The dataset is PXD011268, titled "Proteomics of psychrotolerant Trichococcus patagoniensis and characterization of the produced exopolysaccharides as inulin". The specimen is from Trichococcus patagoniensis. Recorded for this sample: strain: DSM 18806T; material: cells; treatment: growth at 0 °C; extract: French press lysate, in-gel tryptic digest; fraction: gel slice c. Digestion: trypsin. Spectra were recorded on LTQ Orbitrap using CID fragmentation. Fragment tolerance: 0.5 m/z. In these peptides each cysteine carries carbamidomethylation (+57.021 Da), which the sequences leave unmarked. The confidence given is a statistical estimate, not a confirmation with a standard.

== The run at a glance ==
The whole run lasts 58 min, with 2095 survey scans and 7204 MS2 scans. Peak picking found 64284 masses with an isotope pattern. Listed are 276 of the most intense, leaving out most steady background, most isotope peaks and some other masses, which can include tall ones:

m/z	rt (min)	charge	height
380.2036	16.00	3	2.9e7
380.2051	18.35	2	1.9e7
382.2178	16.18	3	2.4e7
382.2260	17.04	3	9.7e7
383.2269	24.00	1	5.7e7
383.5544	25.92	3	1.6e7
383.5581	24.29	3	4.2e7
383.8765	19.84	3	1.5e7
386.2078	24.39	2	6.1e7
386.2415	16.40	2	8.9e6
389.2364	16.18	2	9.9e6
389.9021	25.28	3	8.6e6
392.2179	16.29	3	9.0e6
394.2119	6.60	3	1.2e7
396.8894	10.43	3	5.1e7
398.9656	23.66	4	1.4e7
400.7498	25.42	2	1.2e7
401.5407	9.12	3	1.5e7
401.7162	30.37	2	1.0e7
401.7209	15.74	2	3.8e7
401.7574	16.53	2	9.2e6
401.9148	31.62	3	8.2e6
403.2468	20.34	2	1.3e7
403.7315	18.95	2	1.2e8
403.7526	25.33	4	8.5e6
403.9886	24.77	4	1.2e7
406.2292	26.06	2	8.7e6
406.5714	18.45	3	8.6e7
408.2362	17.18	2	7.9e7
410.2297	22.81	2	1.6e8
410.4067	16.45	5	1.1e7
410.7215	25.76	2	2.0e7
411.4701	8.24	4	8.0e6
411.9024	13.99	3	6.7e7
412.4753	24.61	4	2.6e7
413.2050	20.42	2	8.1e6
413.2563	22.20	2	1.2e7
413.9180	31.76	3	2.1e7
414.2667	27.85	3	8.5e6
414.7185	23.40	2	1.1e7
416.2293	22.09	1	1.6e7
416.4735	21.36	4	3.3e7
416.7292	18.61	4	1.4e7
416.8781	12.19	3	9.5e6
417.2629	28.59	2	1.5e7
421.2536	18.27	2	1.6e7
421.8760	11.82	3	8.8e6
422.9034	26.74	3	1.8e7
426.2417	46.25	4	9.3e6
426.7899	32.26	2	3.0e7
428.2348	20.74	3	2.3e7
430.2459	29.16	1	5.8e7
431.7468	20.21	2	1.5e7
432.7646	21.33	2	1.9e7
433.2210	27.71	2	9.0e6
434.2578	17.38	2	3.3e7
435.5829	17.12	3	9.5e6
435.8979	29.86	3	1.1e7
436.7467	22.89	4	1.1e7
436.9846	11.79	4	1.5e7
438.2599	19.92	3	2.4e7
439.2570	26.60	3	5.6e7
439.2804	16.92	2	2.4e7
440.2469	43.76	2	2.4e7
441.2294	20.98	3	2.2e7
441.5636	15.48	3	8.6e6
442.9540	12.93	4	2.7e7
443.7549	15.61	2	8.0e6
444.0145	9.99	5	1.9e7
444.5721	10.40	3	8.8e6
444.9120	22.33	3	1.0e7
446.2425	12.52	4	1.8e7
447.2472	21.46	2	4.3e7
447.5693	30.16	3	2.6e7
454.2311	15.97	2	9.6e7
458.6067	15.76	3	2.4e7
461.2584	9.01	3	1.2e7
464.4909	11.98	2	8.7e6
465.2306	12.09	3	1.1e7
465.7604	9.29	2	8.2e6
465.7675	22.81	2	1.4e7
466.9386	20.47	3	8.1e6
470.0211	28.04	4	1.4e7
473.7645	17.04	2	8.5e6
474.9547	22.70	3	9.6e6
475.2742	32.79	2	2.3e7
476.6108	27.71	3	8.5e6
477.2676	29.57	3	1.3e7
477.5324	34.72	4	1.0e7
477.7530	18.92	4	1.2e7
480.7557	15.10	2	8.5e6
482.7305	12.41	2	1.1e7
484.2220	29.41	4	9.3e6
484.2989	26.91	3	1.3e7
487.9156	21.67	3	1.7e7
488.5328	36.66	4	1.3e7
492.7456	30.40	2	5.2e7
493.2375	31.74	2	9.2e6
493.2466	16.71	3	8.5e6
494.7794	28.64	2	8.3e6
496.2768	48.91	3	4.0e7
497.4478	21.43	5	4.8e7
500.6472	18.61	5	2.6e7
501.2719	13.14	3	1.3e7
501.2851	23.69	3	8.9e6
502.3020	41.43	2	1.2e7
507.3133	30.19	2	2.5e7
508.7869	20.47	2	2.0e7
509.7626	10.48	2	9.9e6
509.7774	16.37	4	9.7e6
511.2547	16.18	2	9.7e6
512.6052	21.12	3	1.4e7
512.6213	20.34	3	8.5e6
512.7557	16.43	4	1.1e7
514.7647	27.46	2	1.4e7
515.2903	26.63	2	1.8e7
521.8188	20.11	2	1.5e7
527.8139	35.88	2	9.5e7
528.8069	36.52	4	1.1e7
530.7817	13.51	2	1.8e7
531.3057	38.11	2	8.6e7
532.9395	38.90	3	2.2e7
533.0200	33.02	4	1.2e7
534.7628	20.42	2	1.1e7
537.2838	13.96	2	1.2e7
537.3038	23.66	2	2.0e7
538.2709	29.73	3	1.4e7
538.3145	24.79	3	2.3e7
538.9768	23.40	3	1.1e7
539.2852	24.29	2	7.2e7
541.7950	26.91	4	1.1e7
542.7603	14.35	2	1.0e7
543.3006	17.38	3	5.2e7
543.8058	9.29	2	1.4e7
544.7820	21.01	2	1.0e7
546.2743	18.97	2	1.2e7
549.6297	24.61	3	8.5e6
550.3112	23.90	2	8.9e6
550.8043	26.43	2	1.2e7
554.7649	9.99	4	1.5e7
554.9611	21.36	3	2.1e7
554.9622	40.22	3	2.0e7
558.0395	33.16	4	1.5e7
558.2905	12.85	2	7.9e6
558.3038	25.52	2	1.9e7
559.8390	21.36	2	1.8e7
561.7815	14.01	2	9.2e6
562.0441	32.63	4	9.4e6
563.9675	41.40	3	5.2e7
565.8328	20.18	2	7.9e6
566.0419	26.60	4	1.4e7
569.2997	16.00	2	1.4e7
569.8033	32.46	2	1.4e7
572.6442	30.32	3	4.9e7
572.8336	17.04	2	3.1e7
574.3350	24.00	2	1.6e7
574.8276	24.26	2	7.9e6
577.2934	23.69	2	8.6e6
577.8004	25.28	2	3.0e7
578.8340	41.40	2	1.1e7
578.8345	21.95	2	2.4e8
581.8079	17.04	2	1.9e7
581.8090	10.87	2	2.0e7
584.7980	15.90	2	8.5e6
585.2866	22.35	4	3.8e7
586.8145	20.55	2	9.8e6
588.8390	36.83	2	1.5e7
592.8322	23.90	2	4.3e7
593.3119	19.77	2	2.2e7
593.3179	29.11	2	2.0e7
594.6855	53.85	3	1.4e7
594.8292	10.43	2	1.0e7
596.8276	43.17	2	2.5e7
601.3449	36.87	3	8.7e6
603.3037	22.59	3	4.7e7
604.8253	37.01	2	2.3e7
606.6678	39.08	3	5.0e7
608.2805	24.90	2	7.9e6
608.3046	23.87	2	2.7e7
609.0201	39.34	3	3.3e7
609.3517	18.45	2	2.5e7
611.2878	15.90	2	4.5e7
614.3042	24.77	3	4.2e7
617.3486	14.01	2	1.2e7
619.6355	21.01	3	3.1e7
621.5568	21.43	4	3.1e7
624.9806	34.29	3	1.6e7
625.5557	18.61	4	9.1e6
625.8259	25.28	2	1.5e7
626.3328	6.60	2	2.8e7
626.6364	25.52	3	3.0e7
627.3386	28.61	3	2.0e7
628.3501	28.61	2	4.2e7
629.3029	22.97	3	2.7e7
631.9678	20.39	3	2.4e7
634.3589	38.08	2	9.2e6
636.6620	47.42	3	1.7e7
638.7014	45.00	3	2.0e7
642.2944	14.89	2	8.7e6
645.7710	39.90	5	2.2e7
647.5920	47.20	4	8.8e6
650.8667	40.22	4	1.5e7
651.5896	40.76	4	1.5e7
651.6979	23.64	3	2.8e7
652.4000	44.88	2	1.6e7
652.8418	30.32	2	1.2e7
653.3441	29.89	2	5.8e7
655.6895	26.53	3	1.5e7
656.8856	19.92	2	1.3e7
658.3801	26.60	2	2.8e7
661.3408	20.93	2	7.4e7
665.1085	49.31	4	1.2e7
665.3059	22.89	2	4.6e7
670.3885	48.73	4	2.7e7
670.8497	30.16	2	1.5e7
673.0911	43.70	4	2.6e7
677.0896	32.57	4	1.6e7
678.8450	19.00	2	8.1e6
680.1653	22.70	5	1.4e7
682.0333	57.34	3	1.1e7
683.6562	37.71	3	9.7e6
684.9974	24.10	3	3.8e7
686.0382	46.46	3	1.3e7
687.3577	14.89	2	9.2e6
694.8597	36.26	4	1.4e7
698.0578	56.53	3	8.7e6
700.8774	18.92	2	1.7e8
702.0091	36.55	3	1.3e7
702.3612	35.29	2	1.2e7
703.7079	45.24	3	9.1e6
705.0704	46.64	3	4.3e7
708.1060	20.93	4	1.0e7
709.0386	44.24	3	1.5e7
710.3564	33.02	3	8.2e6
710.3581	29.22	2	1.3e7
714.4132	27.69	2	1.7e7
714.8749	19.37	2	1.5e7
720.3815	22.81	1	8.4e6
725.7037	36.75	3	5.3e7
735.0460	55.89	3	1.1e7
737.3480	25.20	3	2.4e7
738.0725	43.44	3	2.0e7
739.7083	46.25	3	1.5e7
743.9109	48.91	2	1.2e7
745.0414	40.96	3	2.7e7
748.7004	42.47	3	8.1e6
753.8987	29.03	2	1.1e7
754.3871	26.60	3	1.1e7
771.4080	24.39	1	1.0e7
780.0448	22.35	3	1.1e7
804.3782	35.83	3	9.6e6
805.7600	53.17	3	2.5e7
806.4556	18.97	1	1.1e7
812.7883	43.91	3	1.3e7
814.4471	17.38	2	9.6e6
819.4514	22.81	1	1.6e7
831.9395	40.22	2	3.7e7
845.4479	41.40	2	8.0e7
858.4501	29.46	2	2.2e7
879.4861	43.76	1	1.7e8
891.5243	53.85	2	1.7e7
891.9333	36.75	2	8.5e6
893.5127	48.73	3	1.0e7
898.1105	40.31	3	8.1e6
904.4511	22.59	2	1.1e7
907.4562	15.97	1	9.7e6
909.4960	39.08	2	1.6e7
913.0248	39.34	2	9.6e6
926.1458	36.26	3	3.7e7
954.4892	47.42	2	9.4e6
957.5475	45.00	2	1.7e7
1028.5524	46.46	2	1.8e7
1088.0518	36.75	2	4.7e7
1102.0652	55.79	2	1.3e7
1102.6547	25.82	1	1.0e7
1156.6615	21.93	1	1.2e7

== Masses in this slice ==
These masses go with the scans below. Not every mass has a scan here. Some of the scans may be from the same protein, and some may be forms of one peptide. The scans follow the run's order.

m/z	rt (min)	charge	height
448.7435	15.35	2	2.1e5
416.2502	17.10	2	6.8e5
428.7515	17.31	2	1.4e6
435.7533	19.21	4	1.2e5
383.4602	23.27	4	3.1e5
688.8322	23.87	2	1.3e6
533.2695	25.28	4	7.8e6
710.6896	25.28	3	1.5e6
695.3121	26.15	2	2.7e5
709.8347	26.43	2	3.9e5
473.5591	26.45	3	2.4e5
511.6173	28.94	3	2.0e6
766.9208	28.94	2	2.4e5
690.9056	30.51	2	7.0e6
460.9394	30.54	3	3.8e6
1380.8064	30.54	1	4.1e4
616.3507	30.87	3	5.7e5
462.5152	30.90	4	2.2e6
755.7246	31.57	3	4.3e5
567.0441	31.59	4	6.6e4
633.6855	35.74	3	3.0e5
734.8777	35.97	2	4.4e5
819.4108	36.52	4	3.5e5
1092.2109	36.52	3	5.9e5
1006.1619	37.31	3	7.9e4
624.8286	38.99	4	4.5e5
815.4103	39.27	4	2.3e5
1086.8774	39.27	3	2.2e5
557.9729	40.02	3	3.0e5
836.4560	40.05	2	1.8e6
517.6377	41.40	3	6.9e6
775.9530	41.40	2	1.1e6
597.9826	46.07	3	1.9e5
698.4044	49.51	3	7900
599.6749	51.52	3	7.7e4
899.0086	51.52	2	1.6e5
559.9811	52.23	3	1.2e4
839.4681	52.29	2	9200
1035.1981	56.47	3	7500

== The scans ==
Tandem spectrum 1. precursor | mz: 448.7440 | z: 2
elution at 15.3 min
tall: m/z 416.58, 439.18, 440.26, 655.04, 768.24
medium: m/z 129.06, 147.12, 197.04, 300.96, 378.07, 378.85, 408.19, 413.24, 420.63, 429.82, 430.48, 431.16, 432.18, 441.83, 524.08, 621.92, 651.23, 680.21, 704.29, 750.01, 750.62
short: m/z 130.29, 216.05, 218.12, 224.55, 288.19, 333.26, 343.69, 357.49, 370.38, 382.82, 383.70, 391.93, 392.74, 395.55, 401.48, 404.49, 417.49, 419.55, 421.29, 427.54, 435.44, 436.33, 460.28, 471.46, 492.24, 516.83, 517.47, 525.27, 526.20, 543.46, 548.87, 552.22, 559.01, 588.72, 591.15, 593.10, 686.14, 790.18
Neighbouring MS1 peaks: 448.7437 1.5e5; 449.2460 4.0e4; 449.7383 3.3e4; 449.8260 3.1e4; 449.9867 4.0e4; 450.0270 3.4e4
ID: KIMMM(ox)VK [favoured, 80%]; KIMM(ox)MVK [outside chance, 15%]
The fragments leave the site open.
Source protein: 6-phosphogluconate dehydrogenase, decarboxylating (C8U37_10721, A0A2T5ILF1)
Identified fragments (best match):
y1-H2O 129.06
y1 147.12
y4 524.08
b5 651.23
y5 655.04
b6 750.01
y6 768.24

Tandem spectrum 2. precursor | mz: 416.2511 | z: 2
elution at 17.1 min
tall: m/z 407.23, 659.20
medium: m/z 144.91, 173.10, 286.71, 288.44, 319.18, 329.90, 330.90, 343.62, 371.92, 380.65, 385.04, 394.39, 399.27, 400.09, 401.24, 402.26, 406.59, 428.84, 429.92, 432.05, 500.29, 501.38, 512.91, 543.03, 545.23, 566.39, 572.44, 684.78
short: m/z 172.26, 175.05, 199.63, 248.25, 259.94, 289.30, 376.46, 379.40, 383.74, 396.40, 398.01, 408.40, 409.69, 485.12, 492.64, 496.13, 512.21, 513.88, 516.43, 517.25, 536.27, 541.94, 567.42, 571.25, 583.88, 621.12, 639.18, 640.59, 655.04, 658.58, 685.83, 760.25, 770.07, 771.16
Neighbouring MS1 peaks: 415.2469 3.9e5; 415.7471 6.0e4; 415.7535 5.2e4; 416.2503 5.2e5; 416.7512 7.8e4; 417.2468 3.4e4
ID: ATNILATK [secure, 99%]
Source protein: UDP-N-acetylmuramoylalanine--D-glutamate ligase (murD, A0A2T5IR27)
Identified fragments:
a2 144.91
b2 173.10
y3 319.18
b4 400.09
prec-H2O²⁺ 407.23
y4 432.05
b5-NH3 496.13
b5 512.91
b5+i 513.88
y5 545.23
y6 659.20
y7 760.25

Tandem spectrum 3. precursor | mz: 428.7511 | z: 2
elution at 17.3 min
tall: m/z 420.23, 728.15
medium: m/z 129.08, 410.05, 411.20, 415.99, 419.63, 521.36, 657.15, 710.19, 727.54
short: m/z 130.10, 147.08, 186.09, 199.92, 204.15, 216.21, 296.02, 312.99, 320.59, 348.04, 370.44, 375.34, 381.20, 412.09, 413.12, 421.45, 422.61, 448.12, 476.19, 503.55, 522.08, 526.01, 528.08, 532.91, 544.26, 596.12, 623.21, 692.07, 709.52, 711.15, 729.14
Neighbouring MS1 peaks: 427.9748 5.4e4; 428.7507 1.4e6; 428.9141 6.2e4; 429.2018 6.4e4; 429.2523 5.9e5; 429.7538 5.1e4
ID: KALYFSK [secure, 99%]
Source protein: 6-phosphogluconate dehydrogenase, decarboxylating (C8U37_10721, A0A2T5ILF1)
Identified fragments:
b3 312.99
prec-H2O²⁺ 419.63
y4 544.26
y5 657.15
y6 728.15
y6+i 729.14

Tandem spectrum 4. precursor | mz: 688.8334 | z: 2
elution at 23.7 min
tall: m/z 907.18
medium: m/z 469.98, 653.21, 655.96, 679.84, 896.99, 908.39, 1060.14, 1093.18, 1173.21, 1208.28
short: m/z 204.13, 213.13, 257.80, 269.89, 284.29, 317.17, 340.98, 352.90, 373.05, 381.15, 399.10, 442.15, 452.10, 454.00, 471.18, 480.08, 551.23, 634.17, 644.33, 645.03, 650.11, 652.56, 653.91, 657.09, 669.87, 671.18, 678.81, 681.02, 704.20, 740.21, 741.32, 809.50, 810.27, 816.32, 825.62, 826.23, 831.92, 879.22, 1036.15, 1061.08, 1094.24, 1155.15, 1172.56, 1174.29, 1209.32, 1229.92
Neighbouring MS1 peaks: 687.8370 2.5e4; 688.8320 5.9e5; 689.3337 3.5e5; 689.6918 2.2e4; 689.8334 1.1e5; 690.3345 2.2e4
ID: APDGEPCVAYIGK [secure, 99%]
Source protein: 6-phosphogluconate dehydrogenase, decarboxylating (C8U37_10721, A0A2T5ILF1)
Identified fragments:
b5-H2O 452.10
y8²⁺ 454.00
b5 469.98
y4 480.08
y5 551.23
y12²⁺ 653.21
prec-H2O²⁺ 679.84
y7 810.27
b8 826.23
b9 896.99
y8 907.18
y9 1036.15
b10 1060.14
b10+i 1061.08
y10 1093.18
y10+i 1094.24
b11-H2O 1155.15
b11 1173.21
b11+i 1174.29
y11 1208.28
y11+i 1209.32

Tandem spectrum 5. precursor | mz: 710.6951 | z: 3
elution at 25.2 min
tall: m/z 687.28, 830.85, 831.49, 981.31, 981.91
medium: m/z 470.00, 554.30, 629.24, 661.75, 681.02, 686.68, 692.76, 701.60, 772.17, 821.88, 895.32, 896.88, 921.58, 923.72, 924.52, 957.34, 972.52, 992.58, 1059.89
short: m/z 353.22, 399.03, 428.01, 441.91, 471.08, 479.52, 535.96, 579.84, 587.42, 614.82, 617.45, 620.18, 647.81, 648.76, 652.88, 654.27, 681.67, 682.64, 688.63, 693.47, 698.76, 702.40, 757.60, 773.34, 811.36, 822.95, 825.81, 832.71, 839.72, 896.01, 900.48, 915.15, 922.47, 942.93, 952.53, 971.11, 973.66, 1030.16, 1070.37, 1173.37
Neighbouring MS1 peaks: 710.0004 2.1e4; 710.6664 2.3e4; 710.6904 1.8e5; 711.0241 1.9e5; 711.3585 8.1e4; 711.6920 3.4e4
Against scan 4, this peptide measures about 753.41 Da heavier. Recurring here: scan 4's b5 and b11. Shifted by that mass, divided by the ion's charge: that scan's y8²⁺ to 830.85 (y16²⁺ here).
ID: APDGEPCVAYIGKGGAGHFVK [secure, 99%]
Source protein: 6-phosphogluconate dehydrogenase, decarboxylating (C8U37_10721, A0A2T5ILF1)
Identified fragments:
b5 470.00
b5+i 471.08
y16³⁺ 554.30
y12²⁺ 617.45
y13²⁺ 652.88
y20³⁺ 687.28
y8 or b16²⁺ 772.17
y16²⁺ 830.85
y17²⁺ 895.32
y9 900.48
y18²⁺ 923.72
b19²⁺ 942.93
y10 957.34
y19-H2O²⁺ 972.52
y19²⁺ 981.91
b20²⁺ 992.58
y11 1070.37
b11 1173.37

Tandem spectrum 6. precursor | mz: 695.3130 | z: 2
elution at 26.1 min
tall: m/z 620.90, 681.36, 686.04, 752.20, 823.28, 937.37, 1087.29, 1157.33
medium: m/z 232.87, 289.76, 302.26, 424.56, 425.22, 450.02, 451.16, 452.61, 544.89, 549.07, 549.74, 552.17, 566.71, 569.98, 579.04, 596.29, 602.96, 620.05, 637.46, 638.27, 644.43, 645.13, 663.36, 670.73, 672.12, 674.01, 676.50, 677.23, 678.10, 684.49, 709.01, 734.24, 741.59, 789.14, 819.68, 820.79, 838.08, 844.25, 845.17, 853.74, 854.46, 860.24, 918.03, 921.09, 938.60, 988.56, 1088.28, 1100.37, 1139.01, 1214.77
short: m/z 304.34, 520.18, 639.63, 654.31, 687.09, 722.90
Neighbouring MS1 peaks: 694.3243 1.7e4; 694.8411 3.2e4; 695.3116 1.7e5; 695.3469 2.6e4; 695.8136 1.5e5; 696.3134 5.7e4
ID: TMGYNAAETFER [secure, 99%]
Source protein: HPr kinase/phosphorylase (hprK, A0A2T5IMG9)
Identified fragments:
b2 232.87
a4 425.22
y3 451.16
b5-H2O 549.07
y4 552.17
y10²⁺ 579.04
b6-H2O 620.05
b6 638.27
y5-H2O 663.36
y5 681.36
prec-H2O²⁺ 686.04
y6-H2O 734.24
y6 752.20
y7 823.28
b8 838.08
y8 937.37
y9 1100.37
y10 1157.33

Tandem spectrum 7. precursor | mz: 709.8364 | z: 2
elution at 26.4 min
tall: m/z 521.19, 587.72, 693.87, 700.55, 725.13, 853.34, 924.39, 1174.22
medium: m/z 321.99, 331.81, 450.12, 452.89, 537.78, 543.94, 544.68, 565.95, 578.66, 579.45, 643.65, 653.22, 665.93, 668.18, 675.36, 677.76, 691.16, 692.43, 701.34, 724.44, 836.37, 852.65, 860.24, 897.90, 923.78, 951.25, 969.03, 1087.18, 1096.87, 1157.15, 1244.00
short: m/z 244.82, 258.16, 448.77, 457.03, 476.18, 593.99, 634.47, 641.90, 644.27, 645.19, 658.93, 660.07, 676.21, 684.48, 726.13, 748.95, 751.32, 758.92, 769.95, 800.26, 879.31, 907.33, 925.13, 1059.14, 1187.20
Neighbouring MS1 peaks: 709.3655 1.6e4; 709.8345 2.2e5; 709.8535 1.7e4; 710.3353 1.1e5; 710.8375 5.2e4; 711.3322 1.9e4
ID: IMSYAQGFAQM(ox)R [secure, 99%]
Source protein: 6-phosphogluconate dehydrogenase, decarboxylating (C8U37_10721, A0A2T5ILF1)
Identified fragments:
b2 244.82
y2 321.99
b3 331.81
y3 450.12
y4 521.19
y9²⁺ 543.94
b5 565.95
y10-H2O²⁺ 578.66
y10²⁺ 587.72
y11²⁺ 653.22
y5 668.18
b6 693.87
prec-H2O²⁺ 700.55
y6 725.13
y6+i 726.13
b7 751.32
y7 853.34
y8-NH3 907.33
y8 924.39
b9-H2O 951.25
b9 969.03
y9 1087.18
y10 1174.22

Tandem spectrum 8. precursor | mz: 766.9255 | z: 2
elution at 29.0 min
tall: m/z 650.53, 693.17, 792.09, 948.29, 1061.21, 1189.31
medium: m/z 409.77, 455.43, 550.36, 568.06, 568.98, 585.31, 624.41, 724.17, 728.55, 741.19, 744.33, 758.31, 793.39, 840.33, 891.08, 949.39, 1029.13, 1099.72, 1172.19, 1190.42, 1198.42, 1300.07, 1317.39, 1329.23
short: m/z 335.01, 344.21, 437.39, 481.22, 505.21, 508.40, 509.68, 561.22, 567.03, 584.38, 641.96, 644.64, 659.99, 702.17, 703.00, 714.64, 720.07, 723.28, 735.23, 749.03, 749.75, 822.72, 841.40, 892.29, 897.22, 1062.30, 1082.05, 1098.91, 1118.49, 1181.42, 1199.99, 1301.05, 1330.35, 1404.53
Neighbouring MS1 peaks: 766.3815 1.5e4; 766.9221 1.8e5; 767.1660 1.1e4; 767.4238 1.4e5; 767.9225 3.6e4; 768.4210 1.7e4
ID: SKQQIGVVGMAVMGK [secure, 99%]
Source protein: 6-phosphogluconate dehydrogenase, decarboxylating (C8U37_10721, A0A2T5ILF1)
Identified fragments:
y3 335.01
y5 505.21
b5-H2O 567.03
b5-NH3 568.06
b5 585.31
b6 641.96
y7 693.17
b7-NH3 724.17
b7 741.19
y8 792.09
b8 840.33
b8+i 841.40
y9 891.08
b9 897.22
y10 948.29
y10+i 949.39
y11 1061.21
y11+i 1062.30
b12-NH3 1181.42
y12 1189.31
y12+i 1190.42
b12 1198.42
y13 1317.39
b13 1329.23
b13+i 1330.35

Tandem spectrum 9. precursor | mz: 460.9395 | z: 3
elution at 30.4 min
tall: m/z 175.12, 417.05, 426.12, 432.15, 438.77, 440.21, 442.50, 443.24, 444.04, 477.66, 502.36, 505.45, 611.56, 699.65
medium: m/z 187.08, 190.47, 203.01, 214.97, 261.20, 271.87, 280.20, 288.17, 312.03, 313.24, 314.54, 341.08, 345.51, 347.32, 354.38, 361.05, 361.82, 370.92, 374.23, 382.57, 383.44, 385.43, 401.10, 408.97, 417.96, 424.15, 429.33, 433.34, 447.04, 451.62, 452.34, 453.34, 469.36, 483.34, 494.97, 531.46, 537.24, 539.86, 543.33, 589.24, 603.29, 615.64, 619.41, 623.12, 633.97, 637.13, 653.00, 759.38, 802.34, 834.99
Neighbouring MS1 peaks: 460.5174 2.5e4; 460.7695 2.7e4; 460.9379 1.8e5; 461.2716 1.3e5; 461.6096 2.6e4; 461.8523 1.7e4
ID: SAVLPANIIQAQR [probable, 90%]
Source protein: 6-phosphogluconate dehydrogenase, decarboxylating (C8U37_10721, A0A2T5ILF1)
Identified fragments:
y1 175.12
y3 374.23
b9²⁺ 440.21
y4 502.36
b11²⁺ 539.86

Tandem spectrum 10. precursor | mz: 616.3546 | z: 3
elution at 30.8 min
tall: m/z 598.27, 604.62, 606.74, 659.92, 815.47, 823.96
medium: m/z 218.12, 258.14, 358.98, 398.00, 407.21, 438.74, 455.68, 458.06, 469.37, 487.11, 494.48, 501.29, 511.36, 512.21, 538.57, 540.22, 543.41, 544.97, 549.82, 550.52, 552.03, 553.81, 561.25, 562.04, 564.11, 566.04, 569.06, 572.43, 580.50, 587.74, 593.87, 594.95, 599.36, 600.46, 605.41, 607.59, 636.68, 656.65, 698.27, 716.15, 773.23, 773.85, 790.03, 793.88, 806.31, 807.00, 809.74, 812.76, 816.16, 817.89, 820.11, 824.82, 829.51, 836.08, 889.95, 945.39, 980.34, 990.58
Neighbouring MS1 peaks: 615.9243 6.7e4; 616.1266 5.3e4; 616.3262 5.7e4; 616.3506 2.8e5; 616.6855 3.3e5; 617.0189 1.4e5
ID: SLTNIPFVTGKKDLDAK [probable, 90%]
Source protein: Phosphoserine aminotransferase (serC, A0A2T5IN74)
Identified fragments:
y2 218.12
y10³⁺ 358.98
b9²⁺ 487.11
b5-H2O 511.36
y15³⁺ 549.82
y5 561.25
y12²⁺ 659.92
b7 or y14²⁺ 773.23
b15²⁺ 815.47
y15²⁺ 823.96

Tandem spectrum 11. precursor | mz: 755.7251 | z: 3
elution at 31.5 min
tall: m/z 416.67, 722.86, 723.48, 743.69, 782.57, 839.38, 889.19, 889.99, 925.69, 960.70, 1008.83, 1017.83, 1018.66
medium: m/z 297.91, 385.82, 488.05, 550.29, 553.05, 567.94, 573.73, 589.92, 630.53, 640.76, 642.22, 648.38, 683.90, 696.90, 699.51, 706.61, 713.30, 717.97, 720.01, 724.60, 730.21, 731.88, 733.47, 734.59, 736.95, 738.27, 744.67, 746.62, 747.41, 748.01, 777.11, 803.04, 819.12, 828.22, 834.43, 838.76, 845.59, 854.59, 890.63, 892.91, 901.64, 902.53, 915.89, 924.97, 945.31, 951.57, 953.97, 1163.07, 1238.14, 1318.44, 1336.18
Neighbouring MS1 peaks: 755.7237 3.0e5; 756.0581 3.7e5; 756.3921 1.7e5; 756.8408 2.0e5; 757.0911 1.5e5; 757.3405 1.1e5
ID: TEDAATITSEDALKTAALSTQK [secure, 99%]
Source protein: Amino acid ABC transporter substrate-binding protein (PAAT family) (C8U37_11459, A0A2T5IHJ0)
Identified fragments:
b4 416.67
b5 or y14³⁺ 488.05
b11²⁺ 567.94
y19³⁺ 640.76
b7-H2O 683.90
y7 717.97
b14²⁺ 723.48
y14²⁺ 731.88
y15²⁺ 782.57
b8 803.04
y8 819.12
y16²⁺ 839.38
b17²⁺ 845.59
y17²⁺ 889.19
b9 889.99
b18²⁺ 901.64
y18-H2O²⁺ 915.89
y18²⁺ 924.97
b19²⁺ 945.31
y19²⁺ 960.70
y20-H2O²⁺ 1008.83
y20²⁺ 1017.83
b13 1318.44

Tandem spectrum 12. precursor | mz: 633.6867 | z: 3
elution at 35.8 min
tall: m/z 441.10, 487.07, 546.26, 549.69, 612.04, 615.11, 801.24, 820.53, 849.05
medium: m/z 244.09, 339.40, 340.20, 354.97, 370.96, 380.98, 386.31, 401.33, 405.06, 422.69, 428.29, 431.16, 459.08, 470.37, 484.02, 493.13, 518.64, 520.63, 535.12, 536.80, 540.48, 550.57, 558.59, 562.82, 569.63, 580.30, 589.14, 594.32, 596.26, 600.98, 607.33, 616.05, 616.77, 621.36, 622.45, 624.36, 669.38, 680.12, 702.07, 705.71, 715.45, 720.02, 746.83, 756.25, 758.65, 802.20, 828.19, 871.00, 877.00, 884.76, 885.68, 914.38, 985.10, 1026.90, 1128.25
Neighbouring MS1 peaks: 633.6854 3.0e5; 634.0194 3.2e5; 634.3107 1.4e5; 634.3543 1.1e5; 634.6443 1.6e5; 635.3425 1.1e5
ID: ARNFSAGPAILPESVLEK [probable, 90%]
Source protein: Phosphoserine aminotransferase (serC, A0A2T5IN74)
Identified fragments:
b8²⁺ or y7²⁺ 401.33
b10²⁺ 493.13
y10²⁺ or b11²⁺ 549.69
y14²⁺ 705.71
y7 or b8 801.24
b17²⁺ 877.00
y8 or y17²⁺ 914.38

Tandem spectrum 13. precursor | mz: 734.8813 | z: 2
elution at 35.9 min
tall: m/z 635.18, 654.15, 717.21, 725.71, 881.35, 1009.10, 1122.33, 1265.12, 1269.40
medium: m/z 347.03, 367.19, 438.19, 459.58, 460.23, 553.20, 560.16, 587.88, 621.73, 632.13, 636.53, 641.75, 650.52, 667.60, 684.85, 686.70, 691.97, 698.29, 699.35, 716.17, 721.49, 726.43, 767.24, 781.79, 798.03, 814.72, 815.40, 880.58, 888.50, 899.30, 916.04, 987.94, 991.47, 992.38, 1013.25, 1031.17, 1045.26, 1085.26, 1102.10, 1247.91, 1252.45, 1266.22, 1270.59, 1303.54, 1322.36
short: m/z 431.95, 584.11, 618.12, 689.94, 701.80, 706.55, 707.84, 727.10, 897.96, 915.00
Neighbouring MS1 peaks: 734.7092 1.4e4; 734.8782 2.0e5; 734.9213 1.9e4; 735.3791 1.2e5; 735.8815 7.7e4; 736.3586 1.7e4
ID: AQFLQNITDAYGK [secure, 99%]
Source protein: 6-phosphogluconate dehydrogenase, decarboxylating (C8U37_10721, A0A2T5ILF1)
Identified fragments:
b3 347.03
y3 367.19
y4 438.19
b4 460.23
y5 553.20
a5 560.16
y11²⁺ 635.18
y6 654.15
prec-H2O²⁺ 725.71
y7 767.24
b7 815.40
y8 881.35
b8-NH3 899.30
y9-H2O 991.47
y9-NH3 992.38
y9 1009.10
b9-H2O 1013.25
b9 1031.17
b10-NH3 1085.26
y10 1122.33
y11-NH3 1252.45
y11 1269.40
y11+i 1270.59
b12 1322.36

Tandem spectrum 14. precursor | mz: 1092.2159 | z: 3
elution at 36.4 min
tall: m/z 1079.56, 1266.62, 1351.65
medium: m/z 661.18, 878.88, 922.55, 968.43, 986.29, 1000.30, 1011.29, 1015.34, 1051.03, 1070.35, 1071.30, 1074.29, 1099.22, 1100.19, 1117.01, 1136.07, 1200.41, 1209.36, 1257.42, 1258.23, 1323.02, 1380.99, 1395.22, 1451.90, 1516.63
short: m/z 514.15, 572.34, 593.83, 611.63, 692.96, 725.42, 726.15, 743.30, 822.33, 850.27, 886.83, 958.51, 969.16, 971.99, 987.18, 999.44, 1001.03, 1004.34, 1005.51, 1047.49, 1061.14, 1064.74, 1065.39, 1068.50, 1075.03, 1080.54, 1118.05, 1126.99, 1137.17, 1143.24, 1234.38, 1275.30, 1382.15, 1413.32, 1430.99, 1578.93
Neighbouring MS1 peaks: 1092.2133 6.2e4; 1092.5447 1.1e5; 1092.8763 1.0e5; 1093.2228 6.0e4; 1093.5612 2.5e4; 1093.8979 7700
ID: ELENSGINFIGTGVSGGEEGALKGPSIM(ox)PGGQR [secure, 99%]
Source protein: 6-phosphogluconate dehydrogenase, decarboxylating (C8U37_10721, A0A2T5ILF1)
Identified fragments:
y5 514.15
y11²⁺ 572.34
y6 661.18
y14²⁺ 692.96
b7-H2O 725.42
b7 743.30
y18²⁺ 878.88
y19²⁺ 922.55
y9 958.51
y20²⁺ 971.99
b9-H2O 986.29
b9-H2O+i 987.18
y21²⁺ 1000.30
b9 1004.34
y10 1015.34
y22²⁺ 1051.03
y23²⁺ 1079.56
y24²⁺ 1136.07
y25²⁺ 1209.36
y26²⁺ 1266.62
y28²⁺ 1351.65
y29²⁺ 1395.22

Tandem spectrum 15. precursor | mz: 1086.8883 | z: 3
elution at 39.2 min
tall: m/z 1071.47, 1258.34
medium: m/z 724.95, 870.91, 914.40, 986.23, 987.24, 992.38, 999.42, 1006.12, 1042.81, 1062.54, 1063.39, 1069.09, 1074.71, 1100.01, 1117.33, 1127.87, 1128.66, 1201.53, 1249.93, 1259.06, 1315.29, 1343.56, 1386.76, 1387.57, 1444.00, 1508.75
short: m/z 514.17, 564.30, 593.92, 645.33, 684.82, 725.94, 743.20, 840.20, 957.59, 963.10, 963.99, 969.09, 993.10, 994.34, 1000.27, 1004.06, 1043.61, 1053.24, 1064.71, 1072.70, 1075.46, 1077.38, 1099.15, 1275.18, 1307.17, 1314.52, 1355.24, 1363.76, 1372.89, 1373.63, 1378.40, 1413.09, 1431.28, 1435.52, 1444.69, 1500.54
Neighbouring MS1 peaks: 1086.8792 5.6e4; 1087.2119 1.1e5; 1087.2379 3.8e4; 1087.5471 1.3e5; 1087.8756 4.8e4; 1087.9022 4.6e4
Relative to scan 14, the neutral mass is about 15.98 Da lighter. Shared peaks include scan 14's b7 and y5. Shifted by that mass, divided by the ion's charge: scan 14's y6 to 645.33, y10 to 999.42, y11²⁺ to 564.30, y14²⁺ to 684.82, y18²⁺ to 870.91.
ID: ELENSGINFIGTGVSGGEEGALKGPSIMPGGQR [secure, 99%]
Source protein: 6-phosphogluconate dehydrogenase, decarboxylating (C8U37_10721, A0A2T5ILF1)
Identified fragments:
y5 514.17
y11²⁺ 564.30
y6 645.33
y14²⁺ 684.82
b7 743.20
y18²⁺ 870.91
y19²⁺ 914.40
y21²⁺ 992.38
y10 999.42
y10+i 1000.27
y31³⁺ 1006.12
y22²⁺ 1042.81
y23-H2O²⁺ 1062.54
y23²⁺ 1071.47
b10 1117.33
y24²⁺ 1127.87
y25²⁺ 1201.53
y26²⁺ 1258.34
y27²⁺ 1315.29
y28²⁺ 1343.56
y29²⁺ 1387.57
y30²⁺ 1444.00
y31²⁺ 1508.75

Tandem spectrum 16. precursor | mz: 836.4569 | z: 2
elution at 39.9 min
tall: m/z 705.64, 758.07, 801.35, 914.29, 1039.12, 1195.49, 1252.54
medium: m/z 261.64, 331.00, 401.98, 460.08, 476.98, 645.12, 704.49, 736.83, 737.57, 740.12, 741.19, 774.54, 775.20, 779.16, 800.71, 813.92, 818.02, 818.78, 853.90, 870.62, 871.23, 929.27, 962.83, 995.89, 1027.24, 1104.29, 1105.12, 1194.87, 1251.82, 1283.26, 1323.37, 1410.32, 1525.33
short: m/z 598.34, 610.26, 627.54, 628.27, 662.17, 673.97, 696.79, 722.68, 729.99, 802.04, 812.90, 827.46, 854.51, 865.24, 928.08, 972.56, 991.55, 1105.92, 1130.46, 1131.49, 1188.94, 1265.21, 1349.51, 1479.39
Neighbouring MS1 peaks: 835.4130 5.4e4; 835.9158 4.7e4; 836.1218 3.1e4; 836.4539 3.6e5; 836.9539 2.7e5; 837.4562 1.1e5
ID: NFSAGPAILPESVLEK [secure, 99%]
Source protein: Phosphoserine aminotransferase (serC, A0A2T5IN74)
Identified fragments:
b3-H2O 331.00
b4-H2O 401.98
b5-NH3 460.08
b5 476.98
y11²⁺ 598.34
b7 645.12
y13²⁺ 662.17
y14²⁺ 705.64
b8-H2O 740.12
b8-NH3 741.19
b8 758.07
y15²⁺ 779.16
y7 801.35
b9 871.23
y8 914.29
y9 1027.24
y11 1195.49
y12 1252.54
b13 1283.26
y13 1323.37
y14 1410.32
b15 1525.33

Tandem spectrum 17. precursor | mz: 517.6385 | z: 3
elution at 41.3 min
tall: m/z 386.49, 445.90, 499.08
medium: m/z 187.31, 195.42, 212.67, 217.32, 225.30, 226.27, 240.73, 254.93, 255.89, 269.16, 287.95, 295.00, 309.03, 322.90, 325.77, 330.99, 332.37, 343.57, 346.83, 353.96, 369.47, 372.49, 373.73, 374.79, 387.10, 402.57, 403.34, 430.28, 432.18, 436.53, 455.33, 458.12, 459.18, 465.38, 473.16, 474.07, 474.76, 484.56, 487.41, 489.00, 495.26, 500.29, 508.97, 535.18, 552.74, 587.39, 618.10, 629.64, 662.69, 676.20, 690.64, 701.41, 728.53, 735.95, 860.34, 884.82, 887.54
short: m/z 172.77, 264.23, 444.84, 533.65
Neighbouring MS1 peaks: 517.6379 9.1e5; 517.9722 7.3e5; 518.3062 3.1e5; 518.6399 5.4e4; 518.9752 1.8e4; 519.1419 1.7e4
ID: FVKEATALGFLNLK [probable, 90%]
Source protein: Phosphoserine aminotransferase (serC, A0A2T5IN74)
Identified fragments:
y7²⁺ 402.57
b9²⁺ 459.18
y4 487.41
y9²⁺ 489.00
b6 676.20
b8 860.34

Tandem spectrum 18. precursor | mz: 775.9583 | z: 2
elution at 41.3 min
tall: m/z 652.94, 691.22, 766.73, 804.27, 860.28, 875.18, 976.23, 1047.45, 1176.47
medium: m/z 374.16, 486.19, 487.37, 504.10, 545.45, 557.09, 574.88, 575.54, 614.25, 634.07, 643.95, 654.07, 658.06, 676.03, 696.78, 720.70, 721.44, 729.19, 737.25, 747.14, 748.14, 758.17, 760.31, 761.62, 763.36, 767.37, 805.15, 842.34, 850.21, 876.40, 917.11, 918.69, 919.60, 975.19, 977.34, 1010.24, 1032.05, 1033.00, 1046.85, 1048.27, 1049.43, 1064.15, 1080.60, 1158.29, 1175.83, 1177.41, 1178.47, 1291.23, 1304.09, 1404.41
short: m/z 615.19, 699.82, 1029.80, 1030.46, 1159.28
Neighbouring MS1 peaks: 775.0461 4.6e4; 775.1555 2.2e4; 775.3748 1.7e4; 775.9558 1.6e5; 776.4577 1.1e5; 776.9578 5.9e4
ID: FVKEATALGFLNLK [secure, 99%]
Source protein: Phosphoserine aminotransferase (serC, A0A2T5IN74)
Identified fragments:
b4-H2O 486.19
b4 504.10
b5-H2O 557.09
b5 574.88
y5 634.07
y12²⁺ 652.94
b6-H2O 658.06
b6 676.03
y6 691.22
b7-H2O 729.19
b7 747.14
b7+i 748.14
prec-H2O²⁺ 766.73
y7 804.27
y7+i 805.15
b8-H2O 842.34
b8 860.28
y8 875.18
b9 917.11
y9 976.23
y9+i 977.34
y10-NH3 1030.46
y10 1047.45
y10+i 1048.27
b10 1064.15
y11-H2O 1158.29
y11 1176.47
b12 1291.23
b13 1404.41

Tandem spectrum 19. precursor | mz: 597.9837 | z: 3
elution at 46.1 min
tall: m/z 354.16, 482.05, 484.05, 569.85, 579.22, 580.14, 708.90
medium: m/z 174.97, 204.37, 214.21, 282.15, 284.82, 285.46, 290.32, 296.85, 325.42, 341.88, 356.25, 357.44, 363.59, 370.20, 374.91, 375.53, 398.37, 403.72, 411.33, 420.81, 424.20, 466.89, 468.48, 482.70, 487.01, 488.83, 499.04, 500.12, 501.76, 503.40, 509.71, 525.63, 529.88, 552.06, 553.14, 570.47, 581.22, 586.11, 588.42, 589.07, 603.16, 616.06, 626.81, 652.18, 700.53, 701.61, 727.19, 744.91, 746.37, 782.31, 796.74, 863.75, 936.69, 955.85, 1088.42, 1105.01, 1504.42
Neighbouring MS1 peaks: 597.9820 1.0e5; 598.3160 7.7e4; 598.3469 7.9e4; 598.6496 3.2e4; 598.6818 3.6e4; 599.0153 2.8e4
ID: VSSNITNFLEAQLAER [probable, 90%]
Source protein: HPr kinase/phosphorylase (hprK, A0A2T5IMG9)
Identified fragments:
y1 174.97
b4-H2O 370.20
b9²⁺ 488.83
b10²⁺ 553.14
b11-H2O²⁺ 580.14
b11²⁺ 589.07
b13-H2O²⁺ 700.53
b13²⁺ 708.90
b14²⁺ 744.91

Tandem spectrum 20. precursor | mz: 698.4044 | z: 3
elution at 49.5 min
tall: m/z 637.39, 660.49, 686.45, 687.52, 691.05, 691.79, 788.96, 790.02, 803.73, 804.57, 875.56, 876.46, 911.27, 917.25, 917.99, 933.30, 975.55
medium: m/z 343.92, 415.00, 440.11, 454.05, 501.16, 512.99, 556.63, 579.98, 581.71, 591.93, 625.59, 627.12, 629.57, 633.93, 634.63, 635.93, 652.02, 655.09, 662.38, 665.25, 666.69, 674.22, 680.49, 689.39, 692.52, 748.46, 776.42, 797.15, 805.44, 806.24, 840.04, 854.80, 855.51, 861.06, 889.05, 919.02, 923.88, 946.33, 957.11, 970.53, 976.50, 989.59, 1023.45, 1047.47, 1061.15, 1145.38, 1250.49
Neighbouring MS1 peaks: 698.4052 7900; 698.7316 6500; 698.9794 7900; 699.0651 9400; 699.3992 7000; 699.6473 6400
Relative to scan 18, the neutral mass is about 542.29 Da heavier. Shared peaks include scan 18's y6, y7 and y10.
ID: DLDAKFVKEATALGFLNLK [probable, 90%]
Source protein: Phosphoserine aminotransferase (serC, A0A2T5IN74)
Identified fragments:
b3 343.92
b4 415.00
y6-NH3 674.22
y6 691.05
b15²⁺ 803.73
y7 804.57
y7+i 805.44
y15²⁺ 840.04
y16²⁺ or y8 875.56
b8 or b17²⁺ 917.25
y17²⁺ 933.30
y18²⁺ 989.59
y10 1047.47

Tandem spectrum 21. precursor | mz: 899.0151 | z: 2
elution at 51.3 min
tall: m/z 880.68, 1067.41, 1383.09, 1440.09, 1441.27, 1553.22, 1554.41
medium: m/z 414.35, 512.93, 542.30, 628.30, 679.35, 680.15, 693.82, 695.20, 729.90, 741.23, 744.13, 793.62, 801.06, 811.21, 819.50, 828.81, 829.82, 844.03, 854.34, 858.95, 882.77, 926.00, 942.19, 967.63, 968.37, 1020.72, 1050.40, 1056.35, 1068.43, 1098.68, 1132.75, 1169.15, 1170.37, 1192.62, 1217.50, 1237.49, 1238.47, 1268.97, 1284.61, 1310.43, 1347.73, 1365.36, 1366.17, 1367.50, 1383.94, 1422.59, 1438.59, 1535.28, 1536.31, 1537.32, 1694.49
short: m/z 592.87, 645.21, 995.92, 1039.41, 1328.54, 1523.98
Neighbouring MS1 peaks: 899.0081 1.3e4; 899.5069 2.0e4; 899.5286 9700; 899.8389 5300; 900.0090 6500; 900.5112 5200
ID: LGSTEEIVNILDVGIPK [secure, 99%]
Source protein: HPr kinase/phosphorylase (hprK, A0A2T5IMG9)
Identified fragments:
y5 512.93
y6 628.30
b7 729.90
y7 741.23
b8-H2O 811.21
y8 854.34
y9 968.37
b10-NH3 1039.41
y10-NH3 1050.40
b10 1056.35
y10 1067.41
y10+i 1068.43
b12 1284.61
b13-H2O 1365.36
b13-H2O+i 1366.17
b14-H2O 1422.59
y13 1438.59

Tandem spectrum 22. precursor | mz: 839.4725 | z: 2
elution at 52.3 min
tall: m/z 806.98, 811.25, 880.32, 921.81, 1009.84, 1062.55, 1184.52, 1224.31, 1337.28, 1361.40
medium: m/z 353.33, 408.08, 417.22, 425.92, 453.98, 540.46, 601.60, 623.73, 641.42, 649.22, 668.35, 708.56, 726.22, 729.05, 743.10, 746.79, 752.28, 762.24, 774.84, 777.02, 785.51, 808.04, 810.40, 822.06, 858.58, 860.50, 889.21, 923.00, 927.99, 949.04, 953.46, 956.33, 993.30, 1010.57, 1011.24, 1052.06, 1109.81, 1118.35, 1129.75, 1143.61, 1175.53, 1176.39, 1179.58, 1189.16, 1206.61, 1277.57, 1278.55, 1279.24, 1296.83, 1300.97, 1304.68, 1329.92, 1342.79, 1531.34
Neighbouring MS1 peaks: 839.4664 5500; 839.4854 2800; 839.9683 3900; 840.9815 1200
ID: GIGIIDVM(ox)TLFGAGAVK [secure, 99%]
Source protein: HPr kinase/phosphorylase (hprK, A0A2T5IMG9)
Identified fragments:
a5 425.92
b5 453.98
y7 649.22
b7 668.35
y8 762.24
y16²⁺ 811.25
y10-NH3 993.30
b10-H2O 1011.24
y12 1224.31
y13 1337.28
b14 1361.40

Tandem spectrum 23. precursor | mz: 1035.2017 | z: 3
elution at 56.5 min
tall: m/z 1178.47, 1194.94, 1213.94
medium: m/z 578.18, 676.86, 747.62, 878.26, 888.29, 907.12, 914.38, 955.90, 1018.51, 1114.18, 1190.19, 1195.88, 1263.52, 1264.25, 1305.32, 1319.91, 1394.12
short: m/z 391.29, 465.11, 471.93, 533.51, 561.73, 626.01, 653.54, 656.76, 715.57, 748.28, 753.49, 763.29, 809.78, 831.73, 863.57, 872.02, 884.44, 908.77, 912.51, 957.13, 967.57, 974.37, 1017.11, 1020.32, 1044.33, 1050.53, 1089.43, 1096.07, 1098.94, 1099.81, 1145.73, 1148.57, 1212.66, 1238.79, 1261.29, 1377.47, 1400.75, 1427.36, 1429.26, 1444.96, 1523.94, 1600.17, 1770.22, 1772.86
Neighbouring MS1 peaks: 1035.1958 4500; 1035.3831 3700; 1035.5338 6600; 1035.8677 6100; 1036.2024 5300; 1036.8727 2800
ID: DAYDLVAPILEQISAKAPDGEPCVAYIGK [probable, 90%]
Source protein: 6-phosphogluconate dehydrogenase, decarboxylating (C8U37_10721, A0A2T5ILF1)
Identified fragments:
b5 578.18
b6 676.86
b7 748.28
y16²⁺ 831.73
y17²⁺ 888.29
y8 907.12
b21²⁺ 1098.94
y22²⁺ 1178.47
y23²⁺ 1213.94
y24²⁺ 1263.52
y12 1305.32
y25²⁺ 1319.91
y26²⁺ 1377.47
b26²⁺ 1394.12

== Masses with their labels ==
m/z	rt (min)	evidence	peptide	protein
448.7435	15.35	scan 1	KIMMM(ox)VK (site uncertain)	6-phosphogluconate dehydrogenase, decarboxylating (A0A2T5ILF1)
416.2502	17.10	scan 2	ATNILATK	murD
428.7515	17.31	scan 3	KALYFSK	6-phosphogluconate dehydrogenase, decarboxylating (A0A2T5ILF1)
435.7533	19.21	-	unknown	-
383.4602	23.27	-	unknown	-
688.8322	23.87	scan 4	APDGEPCVAYIGK	6-phosphogluconate dehydrogenase, decarboxylating (A0A2T5ILF1)
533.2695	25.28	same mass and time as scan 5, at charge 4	APDGEPCVAYIGKGGAGHFVK	6-phosphogluconate dehydrogenase, decarboxylating (A0A2T5ILF1)
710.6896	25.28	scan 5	APDGEPCVAYIGKGGAGHFVK	6-phosphogluconate dehydrogenase, decarboxylating (A0A2T5ILF1)
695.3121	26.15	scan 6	TMGYNAAETFER	hprK
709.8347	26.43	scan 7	IMSYAQGFAQM(ox)R	6-phosphogluconate dehydrogenase, decarboxylating (A0A2T5ILF1)
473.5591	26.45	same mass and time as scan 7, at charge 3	IMSYAQGFAQM(ox)R	6-phosphogluconate dehydrogenase, decarboxylating (A0A2T5ILF1)
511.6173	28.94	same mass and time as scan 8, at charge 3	SKQQIGVVGMAVMGK	6-phosphogluconate dehydrogenase, decarboxylating (A0A2T5ILF1)
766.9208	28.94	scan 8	SKQQIGVVGMAVMGK	6-phosphogluconate dehydrogenase, decarboxylating (A0A2T5ILF1)
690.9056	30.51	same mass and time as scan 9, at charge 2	SAVLPANIIQAQR	6-phosphogluconate dehydrogenase, decarboxylating (A0A2T5ILF1)
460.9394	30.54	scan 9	SAVLPANIIQAQR	6-phosphogluconate dehydrogenase, decarboxylating (A0A2T5ILF1)
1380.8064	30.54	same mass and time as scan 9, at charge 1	SAVLPANIIQAQR	6-phosphogluconate dehydrogenase, decarboxylating (A0A2T5ILF1)
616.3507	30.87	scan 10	SLTNIPFVTGKKDLDAK	serC
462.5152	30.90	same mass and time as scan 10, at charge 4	SLTNIPFVTGKKDLDAK	serC
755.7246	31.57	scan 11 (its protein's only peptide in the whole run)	TEDAATITSEDALKTAALSTQK	Amino acid ABC transporter substrate-binding protein (PAAT family) (A0A2T5IHJ0) (rests on one peptide)
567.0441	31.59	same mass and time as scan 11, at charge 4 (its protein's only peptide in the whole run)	TEDAATITSEDALKTAALSTQK	Amino acid ABC transporter substrate-binding protein (PAAT family) (A0A2T5IHJ0) (rests on one peptide)
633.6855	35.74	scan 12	ARNFSAGPAILPESVLEK	serC
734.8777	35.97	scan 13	AQFLQNITDAYGK	6-phosphogluconate dehydrogenase, decarboxylating (A0A2T5ILF1)
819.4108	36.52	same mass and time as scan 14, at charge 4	ELENSGINFIGTGVSGGEEGALKGPSIM(ox)PGGQR	6-phosphogluconate dehydrogenase, decarboxylating (A0A2T5ILF1)
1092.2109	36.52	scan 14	ELENSGINFIGTGVSGGEEGALKGPSIM(ox)PGGQR	6-phosphogluconate dehydrogenase, decarboxylating (A0A2T5ILF1)
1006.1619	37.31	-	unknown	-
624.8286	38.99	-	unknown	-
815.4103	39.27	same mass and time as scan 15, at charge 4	ELENSGINFIGTGVSGGEEGALKGPSIMPGGQR	6-phosphogluconate dehydrogenase, decarboxylating (A0A2T5ILF1)
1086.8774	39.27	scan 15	ELENSGINFIGTGVSGGEEGALKGPSIMPGGQR	6-phosphogluconate dehydrogenase, decarboxylating (A0A2T5ILF1)
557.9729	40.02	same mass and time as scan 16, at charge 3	NFSAGPAILPESVLEK	serC
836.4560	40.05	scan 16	NFSAGPAILPESVLEK	serC
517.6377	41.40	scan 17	FVKEATALGFLNLK	serC
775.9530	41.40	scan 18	FVKEATALGFLNLK	serC
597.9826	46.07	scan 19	VSSNITNFLEAQLAER	hprK
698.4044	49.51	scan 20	DLDAKFVKEATALGFLNLK	serC
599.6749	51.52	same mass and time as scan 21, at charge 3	LGSTEEIVNILDVGIPK	hprK
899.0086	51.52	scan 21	LGSTEEIVNILDVGIPK	hprK
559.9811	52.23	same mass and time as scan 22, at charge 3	GIGIIDVM(ox)TLFGAGAVK	hprK
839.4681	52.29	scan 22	GIGIIDVM(ox)TLFGAGAVK	hprK
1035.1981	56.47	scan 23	DAYDLVAPILEQISAKAPDGEPCVAYIGK	6-phosphogluconate dehydrogenase, decarboxylating (A0A2T5ILF1)

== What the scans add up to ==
- Scans 1, 3, 4, 5, 7, 8, 9, 13, 14, 15 and 23: 10 peptides of 6-phosphogluconate dehydrogenase, decarboxylating (C8U37_10721, A0A2T5ILF1). These scans cover residues 2-16, 69-75, 114-183, 326-344, 371-383 and 436-448 of its 478 residues.
- Scans 6, 19, 21 and 22: 4 peptides of HPr kinase/phosphorylase (hprK, A0A2T5IMG9). These scans cover residues 120-135, 206-222, 245-261 and 287-298 of its 312 residues.
- Scans 10, 12, 16, 17, 18 and 20: 5 peptides of Phosphoserine aminotransferase (serC, A0A2T5IN74). These scans cover residues 4-21 and 292-322 of its 361 residues.